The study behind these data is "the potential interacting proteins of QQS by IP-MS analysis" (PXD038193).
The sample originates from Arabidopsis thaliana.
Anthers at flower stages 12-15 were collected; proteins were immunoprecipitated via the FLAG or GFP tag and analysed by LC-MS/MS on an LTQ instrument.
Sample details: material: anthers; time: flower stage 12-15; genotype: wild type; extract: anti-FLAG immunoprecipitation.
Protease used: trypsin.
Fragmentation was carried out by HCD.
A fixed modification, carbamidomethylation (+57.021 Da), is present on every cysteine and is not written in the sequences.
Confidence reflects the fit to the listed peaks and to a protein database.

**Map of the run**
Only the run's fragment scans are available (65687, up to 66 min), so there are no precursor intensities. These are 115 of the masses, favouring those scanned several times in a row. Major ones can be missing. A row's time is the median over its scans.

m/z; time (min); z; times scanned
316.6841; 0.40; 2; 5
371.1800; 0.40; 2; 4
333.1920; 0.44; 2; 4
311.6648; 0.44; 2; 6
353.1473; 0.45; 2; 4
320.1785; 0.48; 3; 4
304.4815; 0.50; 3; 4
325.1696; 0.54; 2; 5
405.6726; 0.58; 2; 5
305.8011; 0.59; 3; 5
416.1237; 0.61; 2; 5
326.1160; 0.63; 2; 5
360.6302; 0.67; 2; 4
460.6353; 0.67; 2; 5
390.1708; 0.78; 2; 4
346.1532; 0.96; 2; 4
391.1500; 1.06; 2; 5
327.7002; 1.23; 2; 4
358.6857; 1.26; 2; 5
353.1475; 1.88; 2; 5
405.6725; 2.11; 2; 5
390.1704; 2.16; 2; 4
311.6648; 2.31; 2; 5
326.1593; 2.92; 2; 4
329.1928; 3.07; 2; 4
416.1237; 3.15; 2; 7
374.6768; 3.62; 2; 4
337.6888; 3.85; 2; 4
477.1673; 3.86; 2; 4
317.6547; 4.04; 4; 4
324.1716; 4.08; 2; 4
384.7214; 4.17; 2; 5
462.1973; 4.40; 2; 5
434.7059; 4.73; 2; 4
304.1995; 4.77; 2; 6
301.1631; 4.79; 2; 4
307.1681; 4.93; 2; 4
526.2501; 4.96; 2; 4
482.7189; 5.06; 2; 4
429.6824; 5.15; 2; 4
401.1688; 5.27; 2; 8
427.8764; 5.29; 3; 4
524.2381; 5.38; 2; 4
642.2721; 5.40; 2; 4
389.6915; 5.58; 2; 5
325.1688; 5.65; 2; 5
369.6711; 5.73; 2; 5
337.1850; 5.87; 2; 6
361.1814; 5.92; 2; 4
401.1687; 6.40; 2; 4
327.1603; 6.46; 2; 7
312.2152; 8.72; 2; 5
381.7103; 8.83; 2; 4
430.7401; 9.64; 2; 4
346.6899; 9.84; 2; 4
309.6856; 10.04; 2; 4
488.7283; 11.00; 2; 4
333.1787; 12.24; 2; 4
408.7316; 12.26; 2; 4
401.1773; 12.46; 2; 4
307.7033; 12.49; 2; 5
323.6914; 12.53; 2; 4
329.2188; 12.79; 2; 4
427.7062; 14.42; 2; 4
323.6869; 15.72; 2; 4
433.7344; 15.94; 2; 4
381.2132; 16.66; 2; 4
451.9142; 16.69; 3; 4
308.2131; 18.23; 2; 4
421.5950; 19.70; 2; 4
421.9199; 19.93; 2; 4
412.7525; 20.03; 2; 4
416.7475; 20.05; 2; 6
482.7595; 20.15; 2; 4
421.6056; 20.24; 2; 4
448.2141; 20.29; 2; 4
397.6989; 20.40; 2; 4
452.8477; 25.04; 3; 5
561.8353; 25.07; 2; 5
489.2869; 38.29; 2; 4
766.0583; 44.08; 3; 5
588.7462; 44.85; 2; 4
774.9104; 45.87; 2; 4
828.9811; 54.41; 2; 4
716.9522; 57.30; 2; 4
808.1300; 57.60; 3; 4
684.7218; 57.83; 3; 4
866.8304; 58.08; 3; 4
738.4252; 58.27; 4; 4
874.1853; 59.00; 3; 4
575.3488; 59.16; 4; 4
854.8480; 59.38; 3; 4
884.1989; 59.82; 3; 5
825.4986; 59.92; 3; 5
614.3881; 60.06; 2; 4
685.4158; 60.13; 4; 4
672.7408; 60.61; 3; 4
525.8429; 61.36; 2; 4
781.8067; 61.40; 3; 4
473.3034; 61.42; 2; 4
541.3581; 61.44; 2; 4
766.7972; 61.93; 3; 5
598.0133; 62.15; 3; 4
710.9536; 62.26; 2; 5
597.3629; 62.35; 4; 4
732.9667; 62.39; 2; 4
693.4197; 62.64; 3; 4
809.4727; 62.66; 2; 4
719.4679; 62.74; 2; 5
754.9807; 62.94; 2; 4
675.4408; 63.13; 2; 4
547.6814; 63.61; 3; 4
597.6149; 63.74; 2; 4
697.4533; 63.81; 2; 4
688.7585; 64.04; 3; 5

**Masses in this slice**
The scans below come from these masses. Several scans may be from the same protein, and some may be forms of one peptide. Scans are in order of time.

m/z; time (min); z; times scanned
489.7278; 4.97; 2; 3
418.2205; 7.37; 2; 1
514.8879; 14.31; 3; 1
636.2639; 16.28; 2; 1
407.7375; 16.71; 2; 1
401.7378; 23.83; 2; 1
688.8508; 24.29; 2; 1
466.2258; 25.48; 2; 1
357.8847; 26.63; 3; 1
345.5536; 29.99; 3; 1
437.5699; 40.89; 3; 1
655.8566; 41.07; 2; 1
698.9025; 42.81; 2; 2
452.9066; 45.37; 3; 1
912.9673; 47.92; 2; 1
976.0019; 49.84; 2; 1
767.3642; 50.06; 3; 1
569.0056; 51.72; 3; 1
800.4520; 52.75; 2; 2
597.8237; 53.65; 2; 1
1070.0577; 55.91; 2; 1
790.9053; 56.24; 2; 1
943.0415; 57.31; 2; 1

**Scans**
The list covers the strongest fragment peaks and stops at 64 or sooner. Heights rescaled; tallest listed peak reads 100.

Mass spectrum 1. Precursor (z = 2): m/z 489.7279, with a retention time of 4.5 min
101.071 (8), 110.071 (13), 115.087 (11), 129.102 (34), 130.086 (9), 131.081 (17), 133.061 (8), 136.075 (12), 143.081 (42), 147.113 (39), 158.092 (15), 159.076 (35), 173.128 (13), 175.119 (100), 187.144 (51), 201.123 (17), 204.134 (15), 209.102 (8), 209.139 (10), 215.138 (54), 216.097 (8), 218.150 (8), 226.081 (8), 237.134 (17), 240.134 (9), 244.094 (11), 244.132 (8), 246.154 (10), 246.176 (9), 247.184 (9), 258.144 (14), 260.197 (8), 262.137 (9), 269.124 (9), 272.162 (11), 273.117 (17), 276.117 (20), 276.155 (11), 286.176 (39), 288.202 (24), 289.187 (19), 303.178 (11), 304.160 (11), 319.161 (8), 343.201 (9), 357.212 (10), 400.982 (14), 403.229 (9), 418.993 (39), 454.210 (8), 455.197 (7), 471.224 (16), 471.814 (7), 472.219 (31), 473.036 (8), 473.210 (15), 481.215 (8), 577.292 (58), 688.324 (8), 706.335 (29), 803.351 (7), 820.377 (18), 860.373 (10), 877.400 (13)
Explained peaks:
175.119,y1 +R
304.160,y2 +E
403.229,y3 +V
577.292,y5 +SS
706.335,y6 +E
820.377,y7 +N
877.400,y8 +G
159.076,b2 +TG
273.117,b3 +N
158.092,y1-NH3
688.324,y6-H2O
803.351,y7-NH3
860.373,y8-NH3
131.081,a2
481.215,precursor-NH3++
Proposed peptides:
1. TGNESSVER, probability 0.99

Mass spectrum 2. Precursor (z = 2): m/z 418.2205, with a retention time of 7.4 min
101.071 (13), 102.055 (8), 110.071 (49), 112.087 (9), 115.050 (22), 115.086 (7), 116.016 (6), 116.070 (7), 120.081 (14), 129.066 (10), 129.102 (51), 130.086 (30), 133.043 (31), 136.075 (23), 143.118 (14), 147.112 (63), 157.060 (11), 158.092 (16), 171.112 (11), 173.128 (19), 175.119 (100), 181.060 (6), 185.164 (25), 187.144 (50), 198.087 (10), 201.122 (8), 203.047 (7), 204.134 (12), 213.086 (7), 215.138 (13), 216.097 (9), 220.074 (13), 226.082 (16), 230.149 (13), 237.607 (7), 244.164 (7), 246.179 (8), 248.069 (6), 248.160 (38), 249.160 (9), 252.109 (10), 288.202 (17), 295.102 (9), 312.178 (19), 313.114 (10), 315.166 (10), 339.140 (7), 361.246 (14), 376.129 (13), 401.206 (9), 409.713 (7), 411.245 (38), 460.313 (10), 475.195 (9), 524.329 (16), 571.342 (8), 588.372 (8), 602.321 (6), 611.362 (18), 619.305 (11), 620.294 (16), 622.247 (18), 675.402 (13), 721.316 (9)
Explained peaks:
147.112,y1 +K
248.160,y2 +T
361.246,y3 +I
460.313,y4 +V
588.372,y5 +Q
675.402,y6 +S
248.069,b2 +CS
376.129,b3 +Q
475.195,b4 +V
129.102,y1-H2O
130.086,y1-NH3
230.149,y2-H2O
571.342,y5-NH3
133.043,a1
220.074,a2
315.166,int SQV
101.071,immonium Q
Proposed peptides:
1. CSQVITK, probability 0.99

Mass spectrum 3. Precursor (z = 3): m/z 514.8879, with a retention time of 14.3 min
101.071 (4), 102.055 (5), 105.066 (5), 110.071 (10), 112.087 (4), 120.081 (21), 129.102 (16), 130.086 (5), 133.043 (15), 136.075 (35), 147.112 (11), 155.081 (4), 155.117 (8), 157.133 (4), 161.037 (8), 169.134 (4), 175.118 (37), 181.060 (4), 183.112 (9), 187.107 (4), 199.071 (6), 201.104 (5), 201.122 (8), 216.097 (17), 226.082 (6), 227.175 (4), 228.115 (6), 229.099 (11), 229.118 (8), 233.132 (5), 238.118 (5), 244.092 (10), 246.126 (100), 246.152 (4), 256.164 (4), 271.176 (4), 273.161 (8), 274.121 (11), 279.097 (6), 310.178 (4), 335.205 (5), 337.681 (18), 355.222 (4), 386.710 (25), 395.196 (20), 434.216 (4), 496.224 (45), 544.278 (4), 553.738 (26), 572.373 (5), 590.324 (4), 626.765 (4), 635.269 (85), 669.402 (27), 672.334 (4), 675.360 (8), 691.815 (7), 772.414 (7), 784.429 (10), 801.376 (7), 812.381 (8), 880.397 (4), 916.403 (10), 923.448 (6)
Explained peaks:
175.118,y1 +R
273.161,y4++ +VRD
337.681,y5++ +E
395.196,y6++ +D
496.224,y8++ +SD
553.738,y9++ +D
635.269,y10++ +Y
691.815,y11++ +I
274.121,b2 +CI
133.043,a1
246.126,a2
279.097,int YD
102.055,immonium E
112.087,immonium R-NH3
136.075,immonium Y
Proposed peptides:
1. CIYDSDDEVRDR, probability 0.99
Likely also present: IDEGAAYYK (2+, m/z 515.25): y1 147.112, b2 229.118, y2 310.178, y4 544.278, y6 672.334, y7 801.376, y8 916.403

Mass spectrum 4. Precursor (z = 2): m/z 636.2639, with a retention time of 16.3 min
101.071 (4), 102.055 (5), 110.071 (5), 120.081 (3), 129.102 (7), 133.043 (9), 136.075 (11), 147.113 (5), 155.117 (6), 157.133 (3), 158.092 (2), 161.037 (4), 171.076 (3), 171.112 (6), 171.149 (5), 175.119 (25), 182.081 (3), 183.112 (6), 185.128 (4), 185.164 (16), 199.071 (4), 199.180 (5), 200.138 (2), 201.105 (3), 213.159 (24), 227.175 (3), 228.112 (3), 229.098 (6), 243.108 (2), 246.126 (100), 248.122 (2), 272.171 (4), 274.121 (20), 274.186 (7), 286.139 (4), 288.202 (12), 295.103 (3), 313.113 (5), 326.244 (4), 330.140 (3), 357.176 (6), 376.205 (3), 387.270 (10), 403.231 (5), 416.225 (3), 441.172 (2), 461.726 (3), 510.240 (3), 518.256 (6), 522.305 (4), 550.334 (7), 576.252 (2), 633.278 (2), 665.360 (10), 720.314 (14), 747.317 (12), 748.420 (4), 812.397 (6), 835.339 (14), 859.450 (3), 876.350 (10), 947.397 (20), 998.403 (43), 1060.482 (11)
Explained peaks:
175.119,y1 +R
274.186,y2 +V
403.231,y3 +E
518.256,y4 +D
633.278,y5 +D
720.314,y6 +S
835.339,y7 +D
998.403,y8 +Y
274.121,b2 +CI
158.092,y1-NH3
133.043,a1
246.126,a2
102.055,immonium E
136.075,immonium Y
Proposed peptides:
1. CIYDSDDEVR, probability 0.99
Likely also present: VLIAEGNCGSPR (2+, m/z 636.82): b2 213.159, y2 272.171, b3 326.244, y4 416.225, y5 576.252, y7 747.317, y9 947.397, y10 1060.482

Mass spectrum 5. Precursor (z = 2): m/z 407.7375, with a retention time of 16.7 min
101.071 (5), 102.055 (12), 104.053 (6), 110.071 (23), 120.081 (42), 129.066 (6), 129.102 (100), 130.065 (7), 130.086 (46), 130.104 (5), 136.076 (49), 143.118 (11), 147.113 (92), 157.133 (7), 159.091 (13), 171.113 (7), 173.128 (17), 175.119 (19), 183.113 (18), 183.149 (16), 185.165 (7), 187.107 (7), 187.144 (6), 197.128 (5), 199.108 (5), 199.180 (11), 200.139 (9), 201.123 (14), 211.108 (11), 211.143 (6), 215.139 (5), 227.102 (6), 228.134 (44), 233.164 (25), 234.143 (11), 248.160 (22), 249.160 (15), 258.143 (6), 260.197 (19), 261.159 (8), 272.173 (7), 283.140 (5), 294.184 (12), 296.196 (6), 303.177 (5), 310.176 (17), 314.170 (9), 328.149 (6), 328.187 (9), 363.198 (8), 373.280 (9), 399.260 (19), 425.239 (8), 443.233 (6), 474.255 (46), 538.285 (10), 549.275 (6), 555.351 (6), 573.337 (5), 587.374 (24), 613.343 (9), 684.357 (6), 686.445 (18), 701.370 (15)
Explained peaks:
147.113,y1 +K
248.160,y2 +T
474.255,y4 +PE
228.134,b2 +LN
129.102,y1-H2O
130.086,y1-NH3
684.357,y6-NH3
211.108,b2-NH3
200.139,a2
328.149,int PET
102.055,immonium E
130.104,y1-H2O 13C
Proposed peptides:
1. LNIPETK, probability 0.85
2. other, probability 0.15

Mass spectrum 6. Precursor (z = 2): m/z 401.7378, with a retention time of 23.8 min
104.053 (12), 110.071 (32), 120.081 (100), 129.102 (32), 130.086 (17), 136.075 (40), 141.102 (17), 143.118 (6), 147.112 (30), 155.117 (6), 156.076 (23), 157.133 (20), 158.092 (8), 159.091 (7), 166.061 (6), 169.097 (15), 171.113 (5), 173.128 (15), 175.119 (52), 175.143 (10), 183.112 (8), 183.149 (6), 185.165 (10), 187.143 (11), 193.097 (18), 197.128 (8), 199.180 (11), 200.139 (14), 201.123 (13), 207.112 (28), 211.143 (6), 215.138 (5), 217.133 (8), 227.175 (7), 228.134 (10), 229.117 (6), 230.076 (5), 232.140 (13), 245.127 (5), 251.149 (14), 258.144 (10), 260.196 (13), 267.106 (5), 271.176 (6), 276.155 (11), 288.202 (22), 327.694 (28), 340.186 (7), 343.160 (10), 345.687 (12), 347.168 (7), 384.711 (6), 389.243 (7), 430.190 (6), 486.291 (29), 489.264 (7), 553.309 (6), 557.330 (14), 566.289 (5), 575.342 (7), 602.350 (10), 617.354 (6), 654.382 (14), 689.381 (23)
Explained peaks:
147.112,y1 +K
260.196,y2 +L
389.243,y3 +E
229.117,b2 +EV
129.102,y1-H2O
130.086,y1-NH3
201.123,a2
Proposed peptides:
1. EVIAELK isolated at M+1, probability 0.50
2. LSINDIK, probability 0.20
3. other, probability 0.30
More than one sequence is compatible with the scan.

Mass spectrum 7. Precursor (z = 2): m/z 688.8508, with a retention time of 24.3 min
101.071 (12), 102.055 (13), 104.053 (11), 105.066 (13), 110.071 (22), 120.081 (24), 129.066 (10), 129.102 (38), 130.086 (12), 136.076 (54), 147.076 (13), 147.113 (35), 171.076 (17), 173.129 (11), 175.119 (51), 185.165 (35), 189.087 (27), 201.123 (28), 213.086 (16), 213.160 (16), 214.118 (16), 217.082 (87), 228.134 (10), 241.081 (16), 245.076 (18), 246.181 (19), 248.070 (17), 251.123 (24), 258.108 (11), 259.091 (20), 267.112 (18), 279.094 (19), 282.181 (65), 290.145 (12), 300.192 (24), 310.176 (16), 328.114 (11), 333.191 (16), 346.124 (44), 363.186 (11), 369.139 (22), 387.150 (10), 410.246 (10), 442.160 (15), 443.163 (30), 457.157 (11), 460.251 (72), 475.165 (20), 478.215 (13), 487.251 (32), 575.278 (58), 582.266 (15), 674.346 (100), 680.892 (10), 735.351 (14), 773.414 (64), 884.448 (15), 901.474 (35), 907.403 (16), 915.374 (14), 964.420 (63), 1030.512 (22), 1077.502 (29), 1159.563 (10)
Explained peaks:
147.113,y1 +K
363.186,y3 +TD
478.215,y4 +D
735.351,y7 +GTV
907.403,y9 +GD
964.420,y10 +G
1077.502,y11 +L
201.123,b2 +LS
300.192,b3 +V
129.102,y1-H2O
130.086,y1-NH3
282.181,b3-H2O
173.129,a2
228.134,int LGG
Proposed peptides:
1. LSVLGGDGTVDTDK, probability 0.99

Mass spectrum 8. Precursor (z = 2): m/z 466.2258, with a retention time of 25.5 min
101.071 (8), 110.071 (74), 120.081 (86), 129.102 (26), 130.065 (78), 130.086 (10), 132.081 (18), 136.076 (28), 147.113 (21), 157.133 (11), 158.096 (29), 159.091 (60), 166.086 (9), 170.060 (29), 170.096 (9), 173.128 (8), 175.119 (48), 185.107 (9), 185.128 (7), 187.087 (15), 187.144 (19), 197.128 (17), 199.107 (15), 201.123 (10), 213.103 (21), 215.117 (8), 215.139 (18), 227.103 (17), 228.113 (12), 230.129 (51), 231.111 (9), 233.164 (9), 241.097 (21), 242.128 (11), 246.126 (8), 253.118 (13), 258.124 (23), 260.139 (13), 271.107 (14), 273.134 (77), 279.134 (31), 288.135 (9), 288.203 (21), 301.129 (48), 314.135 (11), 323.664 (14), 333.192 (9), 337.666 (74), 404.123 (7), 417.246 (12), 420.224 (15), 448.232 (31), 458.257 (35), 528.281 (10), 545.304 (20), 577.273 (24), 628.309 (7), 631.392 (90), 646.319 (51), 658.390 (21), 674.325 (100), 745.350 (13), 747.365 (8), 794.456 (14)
Explained peaks:
175.119,y1 +R
448.232,y3 +SW
577.273,y4 +E
674.325,y5 +P
337.666,y5++
258.124,b2 +WA
230.129,a2
314.135,int PES
159.091,immonium W
Proposed peptides:
1. WAPESWR, probability 0.99

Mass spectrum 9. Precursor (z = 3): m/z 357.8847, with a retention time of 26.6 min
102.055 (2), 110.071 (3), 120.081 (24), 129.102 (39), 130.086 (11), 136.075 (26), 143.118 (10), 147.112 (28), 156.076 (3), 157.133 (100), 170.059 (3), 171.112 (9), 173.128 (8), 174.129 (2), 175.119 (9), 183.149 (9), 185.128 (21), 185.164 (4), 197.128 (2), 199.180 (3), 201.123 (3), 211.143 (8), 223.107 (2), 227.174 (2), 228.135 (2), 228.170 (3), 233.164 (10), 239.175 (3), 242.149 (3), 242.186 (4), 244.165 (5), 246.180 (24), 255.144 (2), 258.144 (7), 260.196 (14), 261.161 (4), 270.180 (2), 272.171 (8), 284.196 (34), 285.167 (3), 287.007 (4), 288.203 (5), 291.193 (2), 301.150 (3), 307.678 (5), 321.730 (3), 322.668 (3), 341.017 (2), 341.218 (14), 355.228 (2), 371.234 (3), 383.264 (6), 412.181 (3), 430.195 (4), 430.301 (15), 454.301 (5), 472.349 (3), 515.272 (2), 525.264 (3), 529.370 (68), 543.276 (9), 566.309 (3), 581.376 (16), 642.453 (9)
Explained peaks:
147.112,y1 +K
260.196,y2 +L
430.301,y4 +GI
529.370,y5 +V
642.453,y6 +L
321.730,y6++
301.150,b3 +GDK
430.195,b4 +E
543.276,b5 +L
129.102,y1-H2O
130.086,y1-NH3
242.186,y2-H2O
412.181,b4-H2O
525.264,b5-H2O
270.180,int LVG
284.196,int GIL
383.264,int LVGI
102.055,immonium E
Proposed peptides:
1. GDKELVGILK, probability 0.99

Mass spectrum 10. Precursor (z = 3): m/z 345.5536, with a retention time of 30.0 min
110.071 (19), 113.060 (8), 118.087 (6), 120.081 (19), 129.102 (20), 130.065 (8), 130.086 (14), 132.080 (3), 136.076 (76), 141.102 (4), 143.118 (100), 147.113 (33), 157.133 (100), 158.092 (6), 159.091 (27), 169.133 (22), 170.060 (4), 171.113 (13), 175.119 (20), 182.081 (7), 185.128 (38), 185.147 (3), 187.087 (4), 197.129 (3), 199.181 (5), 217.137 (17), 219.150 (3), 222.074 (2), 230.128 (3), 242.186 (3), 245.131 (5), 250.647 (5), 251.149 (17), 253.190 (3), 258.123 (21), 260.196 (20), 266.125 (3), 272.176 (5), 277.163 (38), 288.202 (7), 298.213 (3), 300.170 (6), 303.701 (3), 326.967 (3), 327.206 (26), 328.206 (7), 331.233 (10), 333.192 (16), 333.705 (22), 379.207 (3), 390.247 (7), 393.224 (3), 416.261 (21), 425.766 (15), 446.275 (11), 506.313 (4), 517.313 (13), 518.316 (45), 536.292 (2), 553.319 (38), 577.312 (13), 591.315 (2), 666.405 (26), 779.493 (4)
Explained peaks:
175.119,y1 +R
288.202,y2 +I
416.261,y3 +Q
553.319,y4 +H
277.163,y4++
666.405,y5 +L
333.705,y5++
779.493,y6 +L
390.247,y6++
425.766,y7++ +A
185.128,b2 +AL
158.092,y1-NH3
536.292,y4-NH3
157.133,a2
298.213,int LAL
379.207,int LHQ
110.071,immonium H
Proposed peptides:
1. ALALLHQIR, probability 0.99

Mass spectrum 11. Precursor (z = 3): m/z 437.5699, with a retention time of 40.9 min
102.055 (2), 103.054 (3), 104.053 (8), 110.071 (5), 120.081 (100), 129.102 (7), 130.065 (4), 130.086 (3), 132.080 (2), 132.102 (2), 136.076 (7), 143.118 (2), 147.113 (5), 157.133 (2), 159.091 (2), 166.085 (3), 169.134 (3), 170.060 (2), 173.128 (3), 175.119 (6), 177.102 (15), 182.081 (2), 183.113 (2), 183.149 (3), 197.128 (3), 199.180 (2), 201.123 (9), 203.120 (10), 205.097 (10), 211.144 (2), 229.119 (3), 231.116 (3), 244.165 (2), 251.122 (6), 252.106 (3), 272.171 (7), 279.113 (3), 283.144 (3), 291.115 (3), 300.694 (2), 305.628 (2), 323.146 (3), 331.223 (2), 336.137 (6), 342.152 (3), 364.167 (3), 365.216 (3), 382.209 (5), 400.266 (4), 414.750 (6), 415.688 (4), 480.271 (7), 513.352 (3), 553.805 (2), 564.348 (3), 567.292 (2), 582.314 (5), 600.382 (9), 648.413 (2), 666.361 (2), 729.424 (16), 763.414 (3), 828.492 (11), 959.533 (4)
Explained peaks:
175.119,y1 +R
272.171,y2 +P
400.266,y3 +K
513.352,y4 +L
600.382,y5 +S
300.694,y5++
729.424,y6 +E
365.216,y6++
828.492,y7 +V
414.750,y7++
959.533,y8 +M
480.271,y8++
553.805,y9++ +F
582.314,y10++ +G
205.097,b2 +FG
177.102,a2
173.128,int SL-CO
183.113,int SL-H2O
201.123,int SL
203.120,int MV-CO
229.119,int VE
231.116,int MV
336.137,int GFM
102.055,immonium E
104.053,immonium M
120.081,immonium F
Proposed peptides:
1. FGFMVESLKPR, probability 0.99

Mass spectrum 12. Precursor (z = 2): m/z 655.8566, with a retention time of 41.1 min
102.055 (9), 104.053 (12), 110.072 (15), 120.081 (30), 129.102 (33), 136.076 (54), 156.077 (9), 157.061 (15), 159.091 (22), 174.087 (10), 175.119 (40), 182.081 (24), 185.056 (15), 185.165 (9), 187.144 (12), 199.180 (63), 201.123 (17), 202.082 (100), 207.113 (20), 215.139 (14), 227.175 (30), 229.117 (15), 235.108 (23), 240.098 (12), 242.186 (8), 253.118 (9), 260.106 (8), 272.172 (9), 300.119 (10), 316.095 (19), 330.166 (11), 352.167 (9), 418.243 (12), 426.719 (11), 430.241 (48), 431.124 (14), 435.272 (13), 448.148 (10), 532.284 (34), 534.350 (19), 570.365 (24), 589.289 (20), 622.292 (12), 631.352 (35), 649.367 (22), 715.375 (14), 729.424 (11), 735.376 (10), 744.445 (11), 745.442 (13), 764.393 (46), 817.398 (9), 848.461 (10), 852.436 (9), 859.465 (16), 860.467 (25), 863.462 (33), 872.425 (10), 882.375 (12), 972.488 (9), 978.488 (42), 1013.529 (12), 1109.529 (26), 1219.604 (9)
Same neutral mass as scan 11, at another charge and at about the same time. Recurring here: scan 11's y1, y2 and y6.
Explained peaks:
175.119,y1 +R
272.172,y2 +P
729.424,y6
352.167,b3 +FGF
102.055,immonium E
104.053,immonium M
120.081,immonium F
Proposed peptides:
1. FGFMVESLKPR, probability 0.85
2. other, probability 0.15
Likely also present: SNMDVDDVFLR (2+, m/z 655.81): b2 202.082, y3 435.272, b4 448.148, y5 649.367, y6 764.393, y7 863.462, y8 978.488, y9 1109.529

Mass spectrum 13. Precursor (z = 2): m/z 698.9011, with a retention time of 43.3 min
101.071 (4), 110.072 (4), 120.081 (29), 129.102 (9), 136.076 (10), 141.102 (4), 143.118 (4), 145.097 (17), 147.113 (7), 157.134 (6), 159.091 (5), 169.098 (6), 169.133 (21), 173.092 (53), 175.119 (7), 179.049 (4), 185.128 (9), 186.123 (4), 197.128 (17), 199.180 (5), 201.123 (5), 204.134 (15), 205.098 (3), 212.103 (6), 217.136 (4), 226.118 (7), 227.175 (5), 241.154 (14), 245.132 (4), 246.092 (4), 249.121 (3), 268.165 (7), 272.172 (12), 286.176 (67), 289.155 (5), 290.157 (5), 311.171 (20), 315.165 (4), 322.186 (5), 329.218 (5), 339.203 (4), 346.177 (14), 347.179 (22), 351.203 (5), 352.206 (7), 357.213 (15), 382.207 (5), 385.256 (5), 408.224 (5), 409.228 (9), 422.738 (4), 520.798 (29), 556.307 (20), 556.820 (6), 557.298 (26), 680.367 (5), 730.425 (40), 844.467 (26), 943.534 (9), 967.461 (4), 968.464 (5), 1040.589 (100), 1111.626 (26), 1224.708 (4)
Explained peaks:
175.119,y1 +R
272.172,y2 +P
385.256,y3 +L
730.425,y6 +PTF
844.467,y7 +N
422.738,y7++
943.534,y8 +V
1040.589,y9 +P
520.798,y9++
1111.626,y10 +A
1224.708,y11 +I
173.092,b2 +TA
286.176,b3 +I
357.213,b4 +A
268.165,b3-H2O
339.203,b4-H2O
145.097,a2
329.218,a4
141.102,int AP-CO
157.134,int AI-CO
169.098,int AP
169.133,int PV-CO
185.128,int AI
197.128,int PV
212.103,int NP
249.121,int TF
311.171,int PVN
346.177,int PTF
382.207,int APVN
408.224,int PVNP
120.081,immonium F
Proposed peptides:
1. TAIAPVNPTFLPR, probability 0.99

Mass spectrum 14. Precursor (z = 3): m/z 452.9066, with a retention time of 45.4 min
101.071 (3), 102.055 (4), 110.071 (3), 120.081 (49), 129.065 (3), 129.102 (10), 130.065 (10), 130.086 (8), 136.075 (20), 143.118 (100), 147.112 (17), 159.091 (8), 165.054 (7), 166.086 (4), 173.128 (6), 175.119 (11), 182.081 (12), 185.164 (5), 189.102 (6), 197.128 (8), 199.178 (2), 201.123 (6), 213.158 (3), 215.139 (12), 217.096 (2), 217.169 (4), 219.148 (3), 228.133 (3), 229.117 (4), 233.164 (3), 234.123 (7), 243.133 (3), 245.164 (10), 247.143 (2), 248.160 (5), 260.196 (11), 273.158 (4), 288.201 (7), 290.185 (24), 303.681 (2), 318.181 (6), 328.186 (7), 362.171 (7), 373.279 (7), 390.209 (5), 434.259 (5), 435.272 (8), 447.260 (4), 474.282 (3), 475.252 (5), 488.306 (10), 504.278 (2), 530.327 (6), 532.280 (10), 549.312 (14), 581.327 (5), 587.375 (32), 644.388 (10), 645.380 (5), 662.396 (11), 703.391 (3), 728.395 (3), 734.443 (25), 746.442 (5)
Explained peaks:
147.112,y1 +K
248.160,y2 +T
434.259,y4 +SV
581.327,y5 +F
728.395,y6 +F
229.117,b2 +VE
129.102,y1-H2O
130.086,y1-NH3
201.123,a2
102.055,immonium E
120.081,immonium F
Proposed peptides:
1. VEATEVFFSVTK, probability 0.99

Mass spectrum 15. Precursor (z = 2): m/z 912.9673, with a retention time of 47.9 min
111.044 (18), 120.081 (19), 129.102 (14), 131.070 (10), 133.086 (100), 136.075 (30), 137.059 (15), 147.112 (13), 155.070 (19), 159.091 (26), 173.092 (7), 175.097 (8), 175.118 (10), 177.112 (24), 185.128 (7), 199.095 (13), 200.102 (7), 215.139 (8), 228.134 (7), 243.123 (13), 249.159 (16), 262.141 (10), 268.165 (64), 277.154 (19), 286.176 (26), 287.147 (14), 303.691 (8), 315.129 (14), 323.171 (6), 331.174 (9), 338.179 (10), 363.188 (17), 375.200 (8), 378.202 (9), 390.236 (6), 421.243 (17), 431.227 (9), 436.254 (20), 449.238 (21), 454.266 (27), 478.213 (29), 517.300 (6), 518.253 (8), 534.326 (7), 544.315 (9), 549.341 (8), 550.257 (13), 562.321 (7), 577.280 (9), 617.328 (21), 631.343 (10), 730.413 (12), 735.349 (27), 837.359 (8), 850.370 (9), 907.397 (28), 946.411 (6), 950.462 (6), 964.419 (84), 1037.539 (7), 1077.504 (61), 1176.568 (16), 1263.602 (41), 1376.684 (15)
Compared with scan 7, this peptide measures about 448.23 Da heavier. The peaks in common include that scan's y1, y3, y4, y7, y9, y10 and y11.
Explained peaks:
147.112,y1 +K
262.141,y2 +D
363.188,y3 +T
478.213,y4 +D
577.280,y5 +V
735.349,y7 +GT
850.370,y8 +D
907.397,y9 +G
964.419,y10 +G
1077.504,y11 +L
1176.568,y12 +V
1263.602,y13 +S
1376.684,y14 +L
173.092,b2 +AT
286.176,b3 +L
449.238,b4 +Y
562.321,b5 +L
129.102,y1-H2O
946.411,y10-H2O
268.165,b3-H2O
431.227,b4-H2O
544.315,b5-H2O
631.343,b6-H2O
730.413,b7-H2O
421.243,a4
534.326,a5
215.139,int TL
228.134,int LGG
249.159,int LY-CO
277.154,int LY
378.202,int TLY
390.236,int LYL
136.075,immonium Y
Proposed peptides:
1. ATLYLSVLGGDGTVDTDK, probability 0.99

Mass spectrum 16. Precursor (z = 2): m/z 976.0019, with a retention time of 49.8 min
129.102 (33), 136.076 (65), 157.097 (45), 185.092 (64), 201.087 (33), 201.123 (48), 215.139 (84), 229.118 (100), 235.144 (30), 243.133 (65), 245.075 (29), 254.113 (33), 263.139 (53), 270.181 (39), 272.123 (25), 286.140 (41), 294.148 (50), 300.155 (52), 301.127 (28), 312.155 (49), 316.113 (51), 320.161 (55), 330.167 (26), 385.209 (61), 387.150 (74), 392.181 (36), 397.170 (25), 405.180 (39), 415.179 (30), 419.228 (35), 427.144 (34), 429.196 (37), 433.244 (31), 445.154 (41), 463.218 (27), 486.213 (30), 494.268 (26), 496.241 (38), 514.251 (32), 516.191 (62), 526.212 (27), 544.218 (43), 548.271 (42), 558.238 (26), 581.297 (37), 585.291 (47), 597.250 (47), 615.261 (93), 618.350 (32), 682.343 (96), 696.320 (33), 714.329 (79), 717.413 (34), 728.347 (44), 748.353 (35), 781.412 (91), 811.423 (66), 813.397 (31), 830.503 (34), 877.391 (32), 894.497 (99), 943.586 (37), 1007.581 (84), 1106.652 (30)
Explained peaks:
294.148,y2 +M[Oxidation]K
494.268,y4 +SL
581.297,y5 +S
682.343,y6 +T
781.412,y7 +V
894.497,y8 +I
1007.581,y9 +I
1106.652,y10 +V
618.350,y11++ +E
811.423,y15++
243.133,b2 +EL
330.167,b3 +S
514.251,b5 +PS
129.102,y1-H2O
717.413,y7-CH4SO
830.503,y8-CH4SO
943.586,y9-CH4SO
312.155,b3-H2O
496.241,b5-H2O
215.139,a2
254.113,int SPS-H2O
272.123,int SPS
385.209,int LSPS
387.150,int PSSD
516.191,int PSSDE
615.261,int PSSDEV
Proposed peptides:
1. ELSPSSDEVIIVTSSLM[Oxidation]K, probability 0.99

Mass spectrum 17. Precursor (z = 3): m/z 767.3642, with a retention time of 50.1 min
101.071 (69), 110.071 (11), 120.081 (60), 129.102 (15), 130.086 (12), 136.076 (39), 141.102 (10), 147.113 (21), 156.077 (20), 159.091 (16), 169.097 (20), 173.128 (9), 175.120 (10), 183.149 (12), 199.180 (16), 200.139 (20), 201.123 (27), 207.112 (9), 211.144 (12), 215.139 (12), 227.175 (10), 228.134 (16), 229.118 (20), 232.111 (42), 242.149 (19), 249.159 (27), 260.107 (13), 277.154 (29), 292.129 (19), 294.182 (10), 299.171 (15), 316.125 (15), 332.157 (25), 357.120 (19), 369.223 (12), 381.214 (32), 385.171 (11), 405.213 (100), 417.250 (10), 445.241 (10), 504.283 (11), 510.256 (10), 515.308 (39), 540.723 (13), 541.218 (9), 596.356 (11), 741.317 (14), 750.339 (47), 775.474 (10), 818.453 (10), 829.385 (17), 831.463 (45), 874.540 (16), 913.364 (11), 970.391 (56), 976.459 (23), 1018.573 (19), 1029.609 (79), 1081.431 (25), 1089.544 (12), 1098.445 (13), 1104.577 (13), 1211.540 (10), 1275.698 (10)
Explained peaks:
147.113,y1 +K
294.182,y2 +F
381.214,y3 +S
510.256,y4 +E
741.317,y6 +CA
913.364,y8 +GD
970.391,y9 +G
1098.445,y10 +Q
1211.540,y11 +L
299.171,b3 +LGQ
829.385,b9
976.459,b10 +F
1089.544,b11 +L
129.102,y1-H2O
130.086,y1-NH3
277.154,y2-NH3
1081.431,y10-NH3
540.723,y10-H2O++
541.218,y10-NH3++
260.107,int AMG
101.071,immonium Q
120.081,immonium F
Proposed peptides:
1. LGQAAMGEAFLLQGGDCAESFK, probability 0.99

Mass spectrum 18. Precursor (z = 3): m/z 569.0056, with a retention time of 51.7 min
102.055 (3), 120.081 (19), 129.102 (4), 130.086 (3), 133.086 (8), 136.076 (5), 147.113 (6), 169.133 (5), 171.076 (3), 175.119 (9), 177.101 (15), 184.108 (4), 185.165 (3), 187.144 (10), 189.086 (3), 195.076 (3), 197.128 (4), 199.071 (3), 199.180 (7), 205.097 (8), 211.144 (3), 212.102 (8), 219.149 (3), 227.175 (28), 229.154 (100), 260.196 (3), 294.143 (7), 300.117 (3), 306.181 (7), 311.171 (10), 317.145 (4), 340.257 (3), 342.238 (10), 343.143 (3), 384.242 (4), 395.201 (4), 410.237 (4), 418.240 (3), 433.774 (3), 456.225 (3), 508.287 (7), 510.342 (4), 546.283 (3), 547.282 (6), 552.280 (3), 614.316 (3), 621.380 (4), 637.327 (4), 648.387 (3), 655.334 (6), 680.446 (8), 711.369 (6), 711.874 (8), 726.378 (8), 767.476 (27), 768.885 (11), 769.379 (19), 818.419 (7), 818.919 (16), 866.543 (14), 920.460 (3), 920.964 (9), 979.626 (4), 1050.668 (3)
Explained peaks:
147.113,y1 +K
260.196,y2 +L
187.144,y3++ +L
510.342,y4 +H
680.446,y6 +GL
767.476,y7 +S
384.242,y7++
866.543,y8 +V
433.774,y8++
979.626,y9 +L
1050.668,y10 +A
648.387,y13++ +SSA
212.102,b2 +NP
311.171,b3 +V
410.237,b4 +V
655.334,b7 +SSA
726.378,b8 +A
129.102,y1-H2O
130.086,y1-NH3
195.076,b2-NH3
294.143,b3-NH3
637.327,b7-H2O
184.108,a2
317.145,int SSAA
395.201,int SGLH
Proposed peptides:
1. NPVVSSAALVSGLHLLK, probability 0.99

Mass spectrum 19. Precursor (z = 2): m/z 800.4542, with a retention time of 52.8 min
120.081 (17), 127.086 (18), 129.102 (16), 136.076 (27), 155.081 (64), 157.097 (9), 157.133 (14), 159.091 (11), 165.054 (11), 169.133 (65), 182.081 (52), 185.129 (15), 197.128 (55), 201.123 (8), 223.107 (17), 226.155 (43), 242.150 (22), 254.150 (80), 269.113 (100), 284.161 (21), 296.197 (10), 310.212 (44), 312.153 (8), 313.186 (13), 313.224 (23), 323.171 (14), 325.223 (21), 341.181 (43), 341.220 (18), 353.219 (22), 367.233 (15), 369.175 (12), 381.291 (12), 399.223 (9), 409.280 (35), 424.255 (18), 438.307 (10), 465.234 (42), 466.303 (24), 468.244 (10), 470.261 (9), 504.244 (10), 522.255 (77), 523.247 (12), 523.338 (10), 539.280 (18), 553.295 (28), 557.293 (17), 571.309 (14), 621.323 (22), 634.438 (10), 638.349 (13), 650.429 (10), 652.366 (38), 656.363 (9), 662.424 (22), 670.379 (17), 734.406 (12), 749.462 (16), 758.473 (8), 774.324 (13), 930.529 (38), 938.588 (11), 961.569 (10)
Explained peaks:
182.081,y1 +Y
269.113,y2 +S
465.234,y4 +PV
522.255,y5 +G
621.323,y6 +V
734.406,y7 +L
930.529,y9 +PV
185.129,b2 +AL
242.150,b3 +G
341.220,b4 +V
470.261,b5 +E
571.309,b6 +T
670.379,b7 +V
504.244,y5-H2O
553.295,b6-H2O
652.366,b7-H2O
961.569,b10-H2O
157.133,a2
313.224,a4
254.150,int VGP
284.161,int PVS
296.197,int VPV
310.212,int PVL
341.181,int GPVS
353.219,int VGPV
367.233,int LVGP
399.223,int LGVE
409.280,int VPVL
466.303,int PVLVG
136.076,immonium Y
Proposed peptides:
1. ALGVETVPVLVGPVSY, probability 0.99

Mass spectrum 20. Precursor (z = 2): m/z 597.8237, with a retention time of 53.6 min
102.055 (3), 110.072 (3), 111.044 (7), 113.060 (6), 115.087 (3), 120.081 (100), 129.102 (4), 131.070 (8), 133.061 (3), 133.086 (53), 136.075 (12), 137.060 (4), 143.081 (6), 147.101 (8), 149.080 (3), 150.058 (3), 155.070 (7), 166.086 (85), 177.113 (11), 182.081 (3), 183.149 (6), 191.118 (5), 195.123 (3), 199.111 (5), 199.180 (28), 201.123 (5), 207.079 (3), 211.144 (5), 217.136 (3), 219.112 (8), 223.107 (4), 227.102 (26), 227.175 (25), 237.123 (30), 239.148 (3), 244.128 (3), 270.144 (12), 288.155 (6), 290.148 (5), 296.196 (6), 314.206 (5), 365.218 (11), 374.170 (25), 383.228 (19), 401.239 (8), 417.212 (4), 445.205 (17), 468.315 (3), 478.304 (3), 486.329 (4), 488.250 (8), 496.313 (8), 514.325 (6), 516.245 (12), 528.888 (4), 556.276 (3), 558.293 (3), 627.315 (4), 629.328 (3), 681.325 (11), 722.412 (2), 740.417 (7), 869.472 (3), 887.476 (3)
Explained peaks:
166.086,y1 +F
237.123,y2 +A
681.325,y6
227.175,b2 +LL
314.206,b3 +S
401.239,b4 +S
514.325,b5 +I
740.417,b7 +PE
219.112,y2-H2O
290.148,y3-H2O
296.196,b3-H2O
383.228,b4-H2O
496.313,b5-H2O
722.412,b7-H2O
869.472,b8-H2O
199.180,a2
486.329,a5
115.087,int AA-CO
143.081,int AA
183.149,int IP-CO
201.123,int LS
211.144,int IP
227.102,int PE
270.144,int LSS-H2O
288.155,int LSS
374.170,int PEF
445.205,int PEFA
516.245,int PEFAA
102.055,immonium E
120.081,immonium F
Proposed peptides:
1. LLSSIPEFAAF, probability 0.99

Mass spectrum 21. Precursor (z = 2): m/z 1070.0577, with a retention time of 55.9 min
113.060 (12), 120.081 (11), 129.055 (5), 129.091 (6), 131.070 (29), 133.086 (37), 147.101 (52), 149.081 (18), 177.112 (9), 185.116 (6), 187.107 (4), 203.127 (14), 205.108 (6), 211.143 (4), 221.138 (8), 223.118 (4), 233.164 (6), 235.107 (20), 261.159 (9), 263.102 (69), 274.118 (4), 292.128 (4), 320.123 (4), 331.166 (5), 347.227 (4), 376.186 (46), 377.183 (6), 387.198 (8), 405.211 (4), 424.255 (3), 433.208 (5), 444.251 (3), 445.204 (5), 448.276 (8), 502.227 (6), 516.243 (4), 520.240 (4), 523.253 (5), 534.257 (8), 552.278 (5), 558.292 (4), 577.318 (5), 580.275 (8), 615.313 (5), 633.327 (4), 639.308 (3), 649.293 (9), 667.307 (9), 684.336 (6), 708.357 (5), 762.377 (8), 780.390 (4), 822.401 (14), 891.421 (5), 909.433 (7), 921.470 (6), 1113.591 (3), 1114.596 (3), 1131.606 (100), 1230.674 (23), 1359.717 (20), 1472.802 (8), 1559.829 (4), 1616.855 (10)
Explained peaks:
347.227,y3 +SLK
448.276,y4 +T
577.318,y5 +E
708.357,y6 +M
822.401,y7 +N
921.470,y8 +V
1131.606,y10 +PL
1230.674,y11 +V
1359.717,y12 +E
1472.802,y13 +L
1559.829,y14 +S
1616.855,y15 +G
263.102,b2 +DF
376.186,b3 +L
523.253,b4 +F
580.275,b5 +G
667.307,b6 +S
780.390,b7 +L
909.433,b8 +E
1113.591,y10-H2O
649.293,b6-H2O
762.377,b7-H2O
891.421,b8-H2O
235.107,a2
552.278,a5
639.308,a6
211.143,int PL
233.164,int FL-CO
261.159,int FL
274.118,int FGS-H2O
292.128,int FGS
405.211,int LFGS
424.255,int PLVN
684.336,int PLVNME
120.081,immonium F
1114.596,y10-H2O 13C
Proposed peptides:
1. DFLFGSLEVPLVNMETSLK, probability 0.99

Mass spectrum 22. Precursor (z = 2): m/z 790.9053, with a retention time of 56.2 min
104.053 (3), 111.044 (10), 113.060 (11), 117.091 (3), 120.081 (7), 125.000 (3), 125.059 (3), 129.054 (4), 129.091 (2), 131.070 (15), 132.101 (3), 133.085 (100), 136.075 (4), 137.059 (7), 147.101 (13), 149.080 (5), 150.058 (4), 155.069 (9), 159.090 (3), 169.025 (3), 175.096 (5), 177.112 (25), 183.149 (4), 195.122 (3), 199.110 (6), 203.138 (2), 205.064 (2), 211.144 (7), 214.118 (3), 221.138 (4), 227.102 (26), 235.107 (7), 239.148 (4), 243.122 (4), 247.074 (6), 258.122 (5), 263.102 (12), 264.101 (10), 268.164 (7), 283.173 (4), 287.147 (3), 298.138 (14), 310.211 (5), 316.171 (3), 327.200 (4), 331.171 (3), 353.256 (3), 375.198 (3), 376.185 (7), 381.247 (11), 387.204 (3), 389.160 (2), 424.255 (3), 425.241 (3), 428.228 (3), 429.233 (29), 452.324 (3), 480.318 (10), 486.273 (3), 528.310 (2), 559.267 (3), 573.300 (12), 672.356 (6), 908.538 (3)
Relative to scan 21, this peptide measures about 558.30 Da lighter. Recurring here: scan 21's b2 and b3. Moved by the same mass: scan 21's y6 to 150.058 (y1 here), y7 to 264.101 (y2 here), y10 to 573.300 (y5 here).
Explained peaks:
150.058,y1 +M
264.101,y2 +N
573.300,y5 +PLV
263.102,b2 +DF
376.185,b3 +L
247.074,y2-NH3
235.107,a2
104.053,immonium M
120.081,immonium F
Proposed peptides:
1. DFLFGSLEVPLVNM, probability 0.60
2. other, probability 0.40

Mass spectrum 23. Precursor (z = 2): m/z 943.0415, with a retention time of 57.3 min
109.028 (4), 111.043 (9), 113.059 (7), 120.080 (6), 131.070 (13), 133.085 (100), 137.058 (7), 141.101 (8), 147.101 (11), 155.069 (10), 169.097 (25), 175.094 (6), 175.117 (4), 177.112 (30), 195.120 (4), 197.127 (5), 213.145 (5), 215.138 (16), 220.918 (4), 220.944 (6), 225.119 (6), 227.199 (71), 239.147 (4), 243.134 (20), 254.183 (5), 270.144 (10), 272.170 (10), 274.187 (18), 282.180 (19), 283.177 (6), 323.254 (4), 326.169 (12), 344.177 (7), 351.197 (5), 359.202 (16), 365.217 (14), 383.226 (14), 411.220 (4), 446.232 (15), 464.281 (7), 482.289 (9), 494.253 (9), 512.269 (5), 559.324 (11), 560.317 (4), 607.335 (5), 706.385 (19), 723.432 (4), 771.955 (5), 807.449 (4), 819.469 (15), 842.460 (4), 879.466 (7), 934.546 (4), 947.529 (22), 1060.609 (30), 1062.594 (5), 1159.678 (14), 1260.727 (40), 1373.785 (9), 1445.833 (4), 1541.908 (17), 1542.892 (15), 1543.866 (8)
Explained peaks:
175.117,y1 +R
272.170,y2 +P
359.202,y3 +S
446.232,y4 +S
706.385,y6 +FL
819.469,y7 +L
947.529,y8 +Q
1060.609,y9 +L
1159.678,y10 +V
1260.727,y11 +T
1541.908,y14 +PAI
243.134,b2 +EL
344.177,b3 +T
512.269,b5 +PA
225.119,b2-H2O
326.169,b3-H2O
215.138,a2
270.144,int TPA
282.180,int PAI
383.226,int LTPA
120.080,immonium F
Proposed peptides:
1. ELTPAITVLQLFLSSPR, probability 0.99

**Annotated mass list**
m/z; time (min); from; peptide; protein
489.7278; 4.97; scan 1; TGNESSVER; At4g34450
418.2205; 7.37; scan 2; CSQVITK; At4g34450
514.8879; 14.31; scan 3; CIYDSDDEVRDR; At4g34450
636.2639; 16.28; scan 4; CIYDSDDEVR; At4g34450
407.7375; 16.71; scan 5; LNIPETK; P5CSB
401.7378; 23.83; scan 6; EVIAELK isolated at M+1 (uncertain); MS2, if the peptide is right
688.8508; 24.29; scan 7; LSVLGGDGTVDTDK; At4g34450
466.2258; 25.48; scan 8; WAPESWR; Phospho-2-dehydro-3-deoxyheptonate aldolase (Q9SK84)
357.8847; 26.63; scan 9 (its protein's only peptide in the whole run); GDKELVGILK; LSM5 (rests on one peptide)
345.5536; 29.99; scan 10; ALALLHQIR; At4g34450
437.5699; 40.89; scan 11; FGFMVESLKPR; At4g34450
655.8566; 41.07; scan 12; FGFMVESLKPR; At4g34450
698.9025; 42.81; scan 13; TAIAPVNPTFLPR; CID11 (or a close relative)
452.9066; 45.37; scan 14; VEATEVFFSVTK; At4g34450
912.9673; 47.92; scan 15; ATLYLSVLGGDGTVDTDK; At4g34450
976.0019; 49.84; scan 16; ELSPSSDEVIIVTSSLM[Oxidation]K; At4g34450
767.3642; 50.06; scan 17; LGQAAMGEAFLLQGGDCAESFK; Phospho-2-dehydro-3-deoxyheptonate aldolase (Q9SK84)
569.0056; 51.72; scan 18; NPVVSSAALVSGLHLLK; At4g34450
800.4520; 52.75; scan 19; ALGVETVPVLVGPVSY; MS2
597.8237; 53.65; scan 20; LLSSIPEFAAF; At4g34450
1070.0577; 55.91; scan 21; DFLFGSLEVPLVNMETSLK; At4g34450
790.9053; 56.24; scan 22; DFLFGSLEVPLVNM (uncertain); At4g34450, if the peptide is right
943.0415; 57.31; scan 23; ELTPAITVLQLFLSSPR; At4g34450

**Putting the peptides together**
- Scans 1, 2, 3, 4, 7, 10, 11, 12, 14, 15, 16, 18, 20, 21 and 23: 14 peptides of Coatomer subunit gamma (At4g34450, Q0WW26). These scans cover residues 46-52, 66-77, 96-113, 154-170, 198-206, 289-305, 356-364, 503-513, 521-550, 554-572 and 625-635 of its 886 residues. Scan 22 may belong here too.
- Scans 8 and 17: 2 peptides of Phospho-2-dehydro-3-deoxyheptonate aldolase (At1g22410, Q9SK84). These scans cover residues 75-81 and 123-144 of its 527 residues.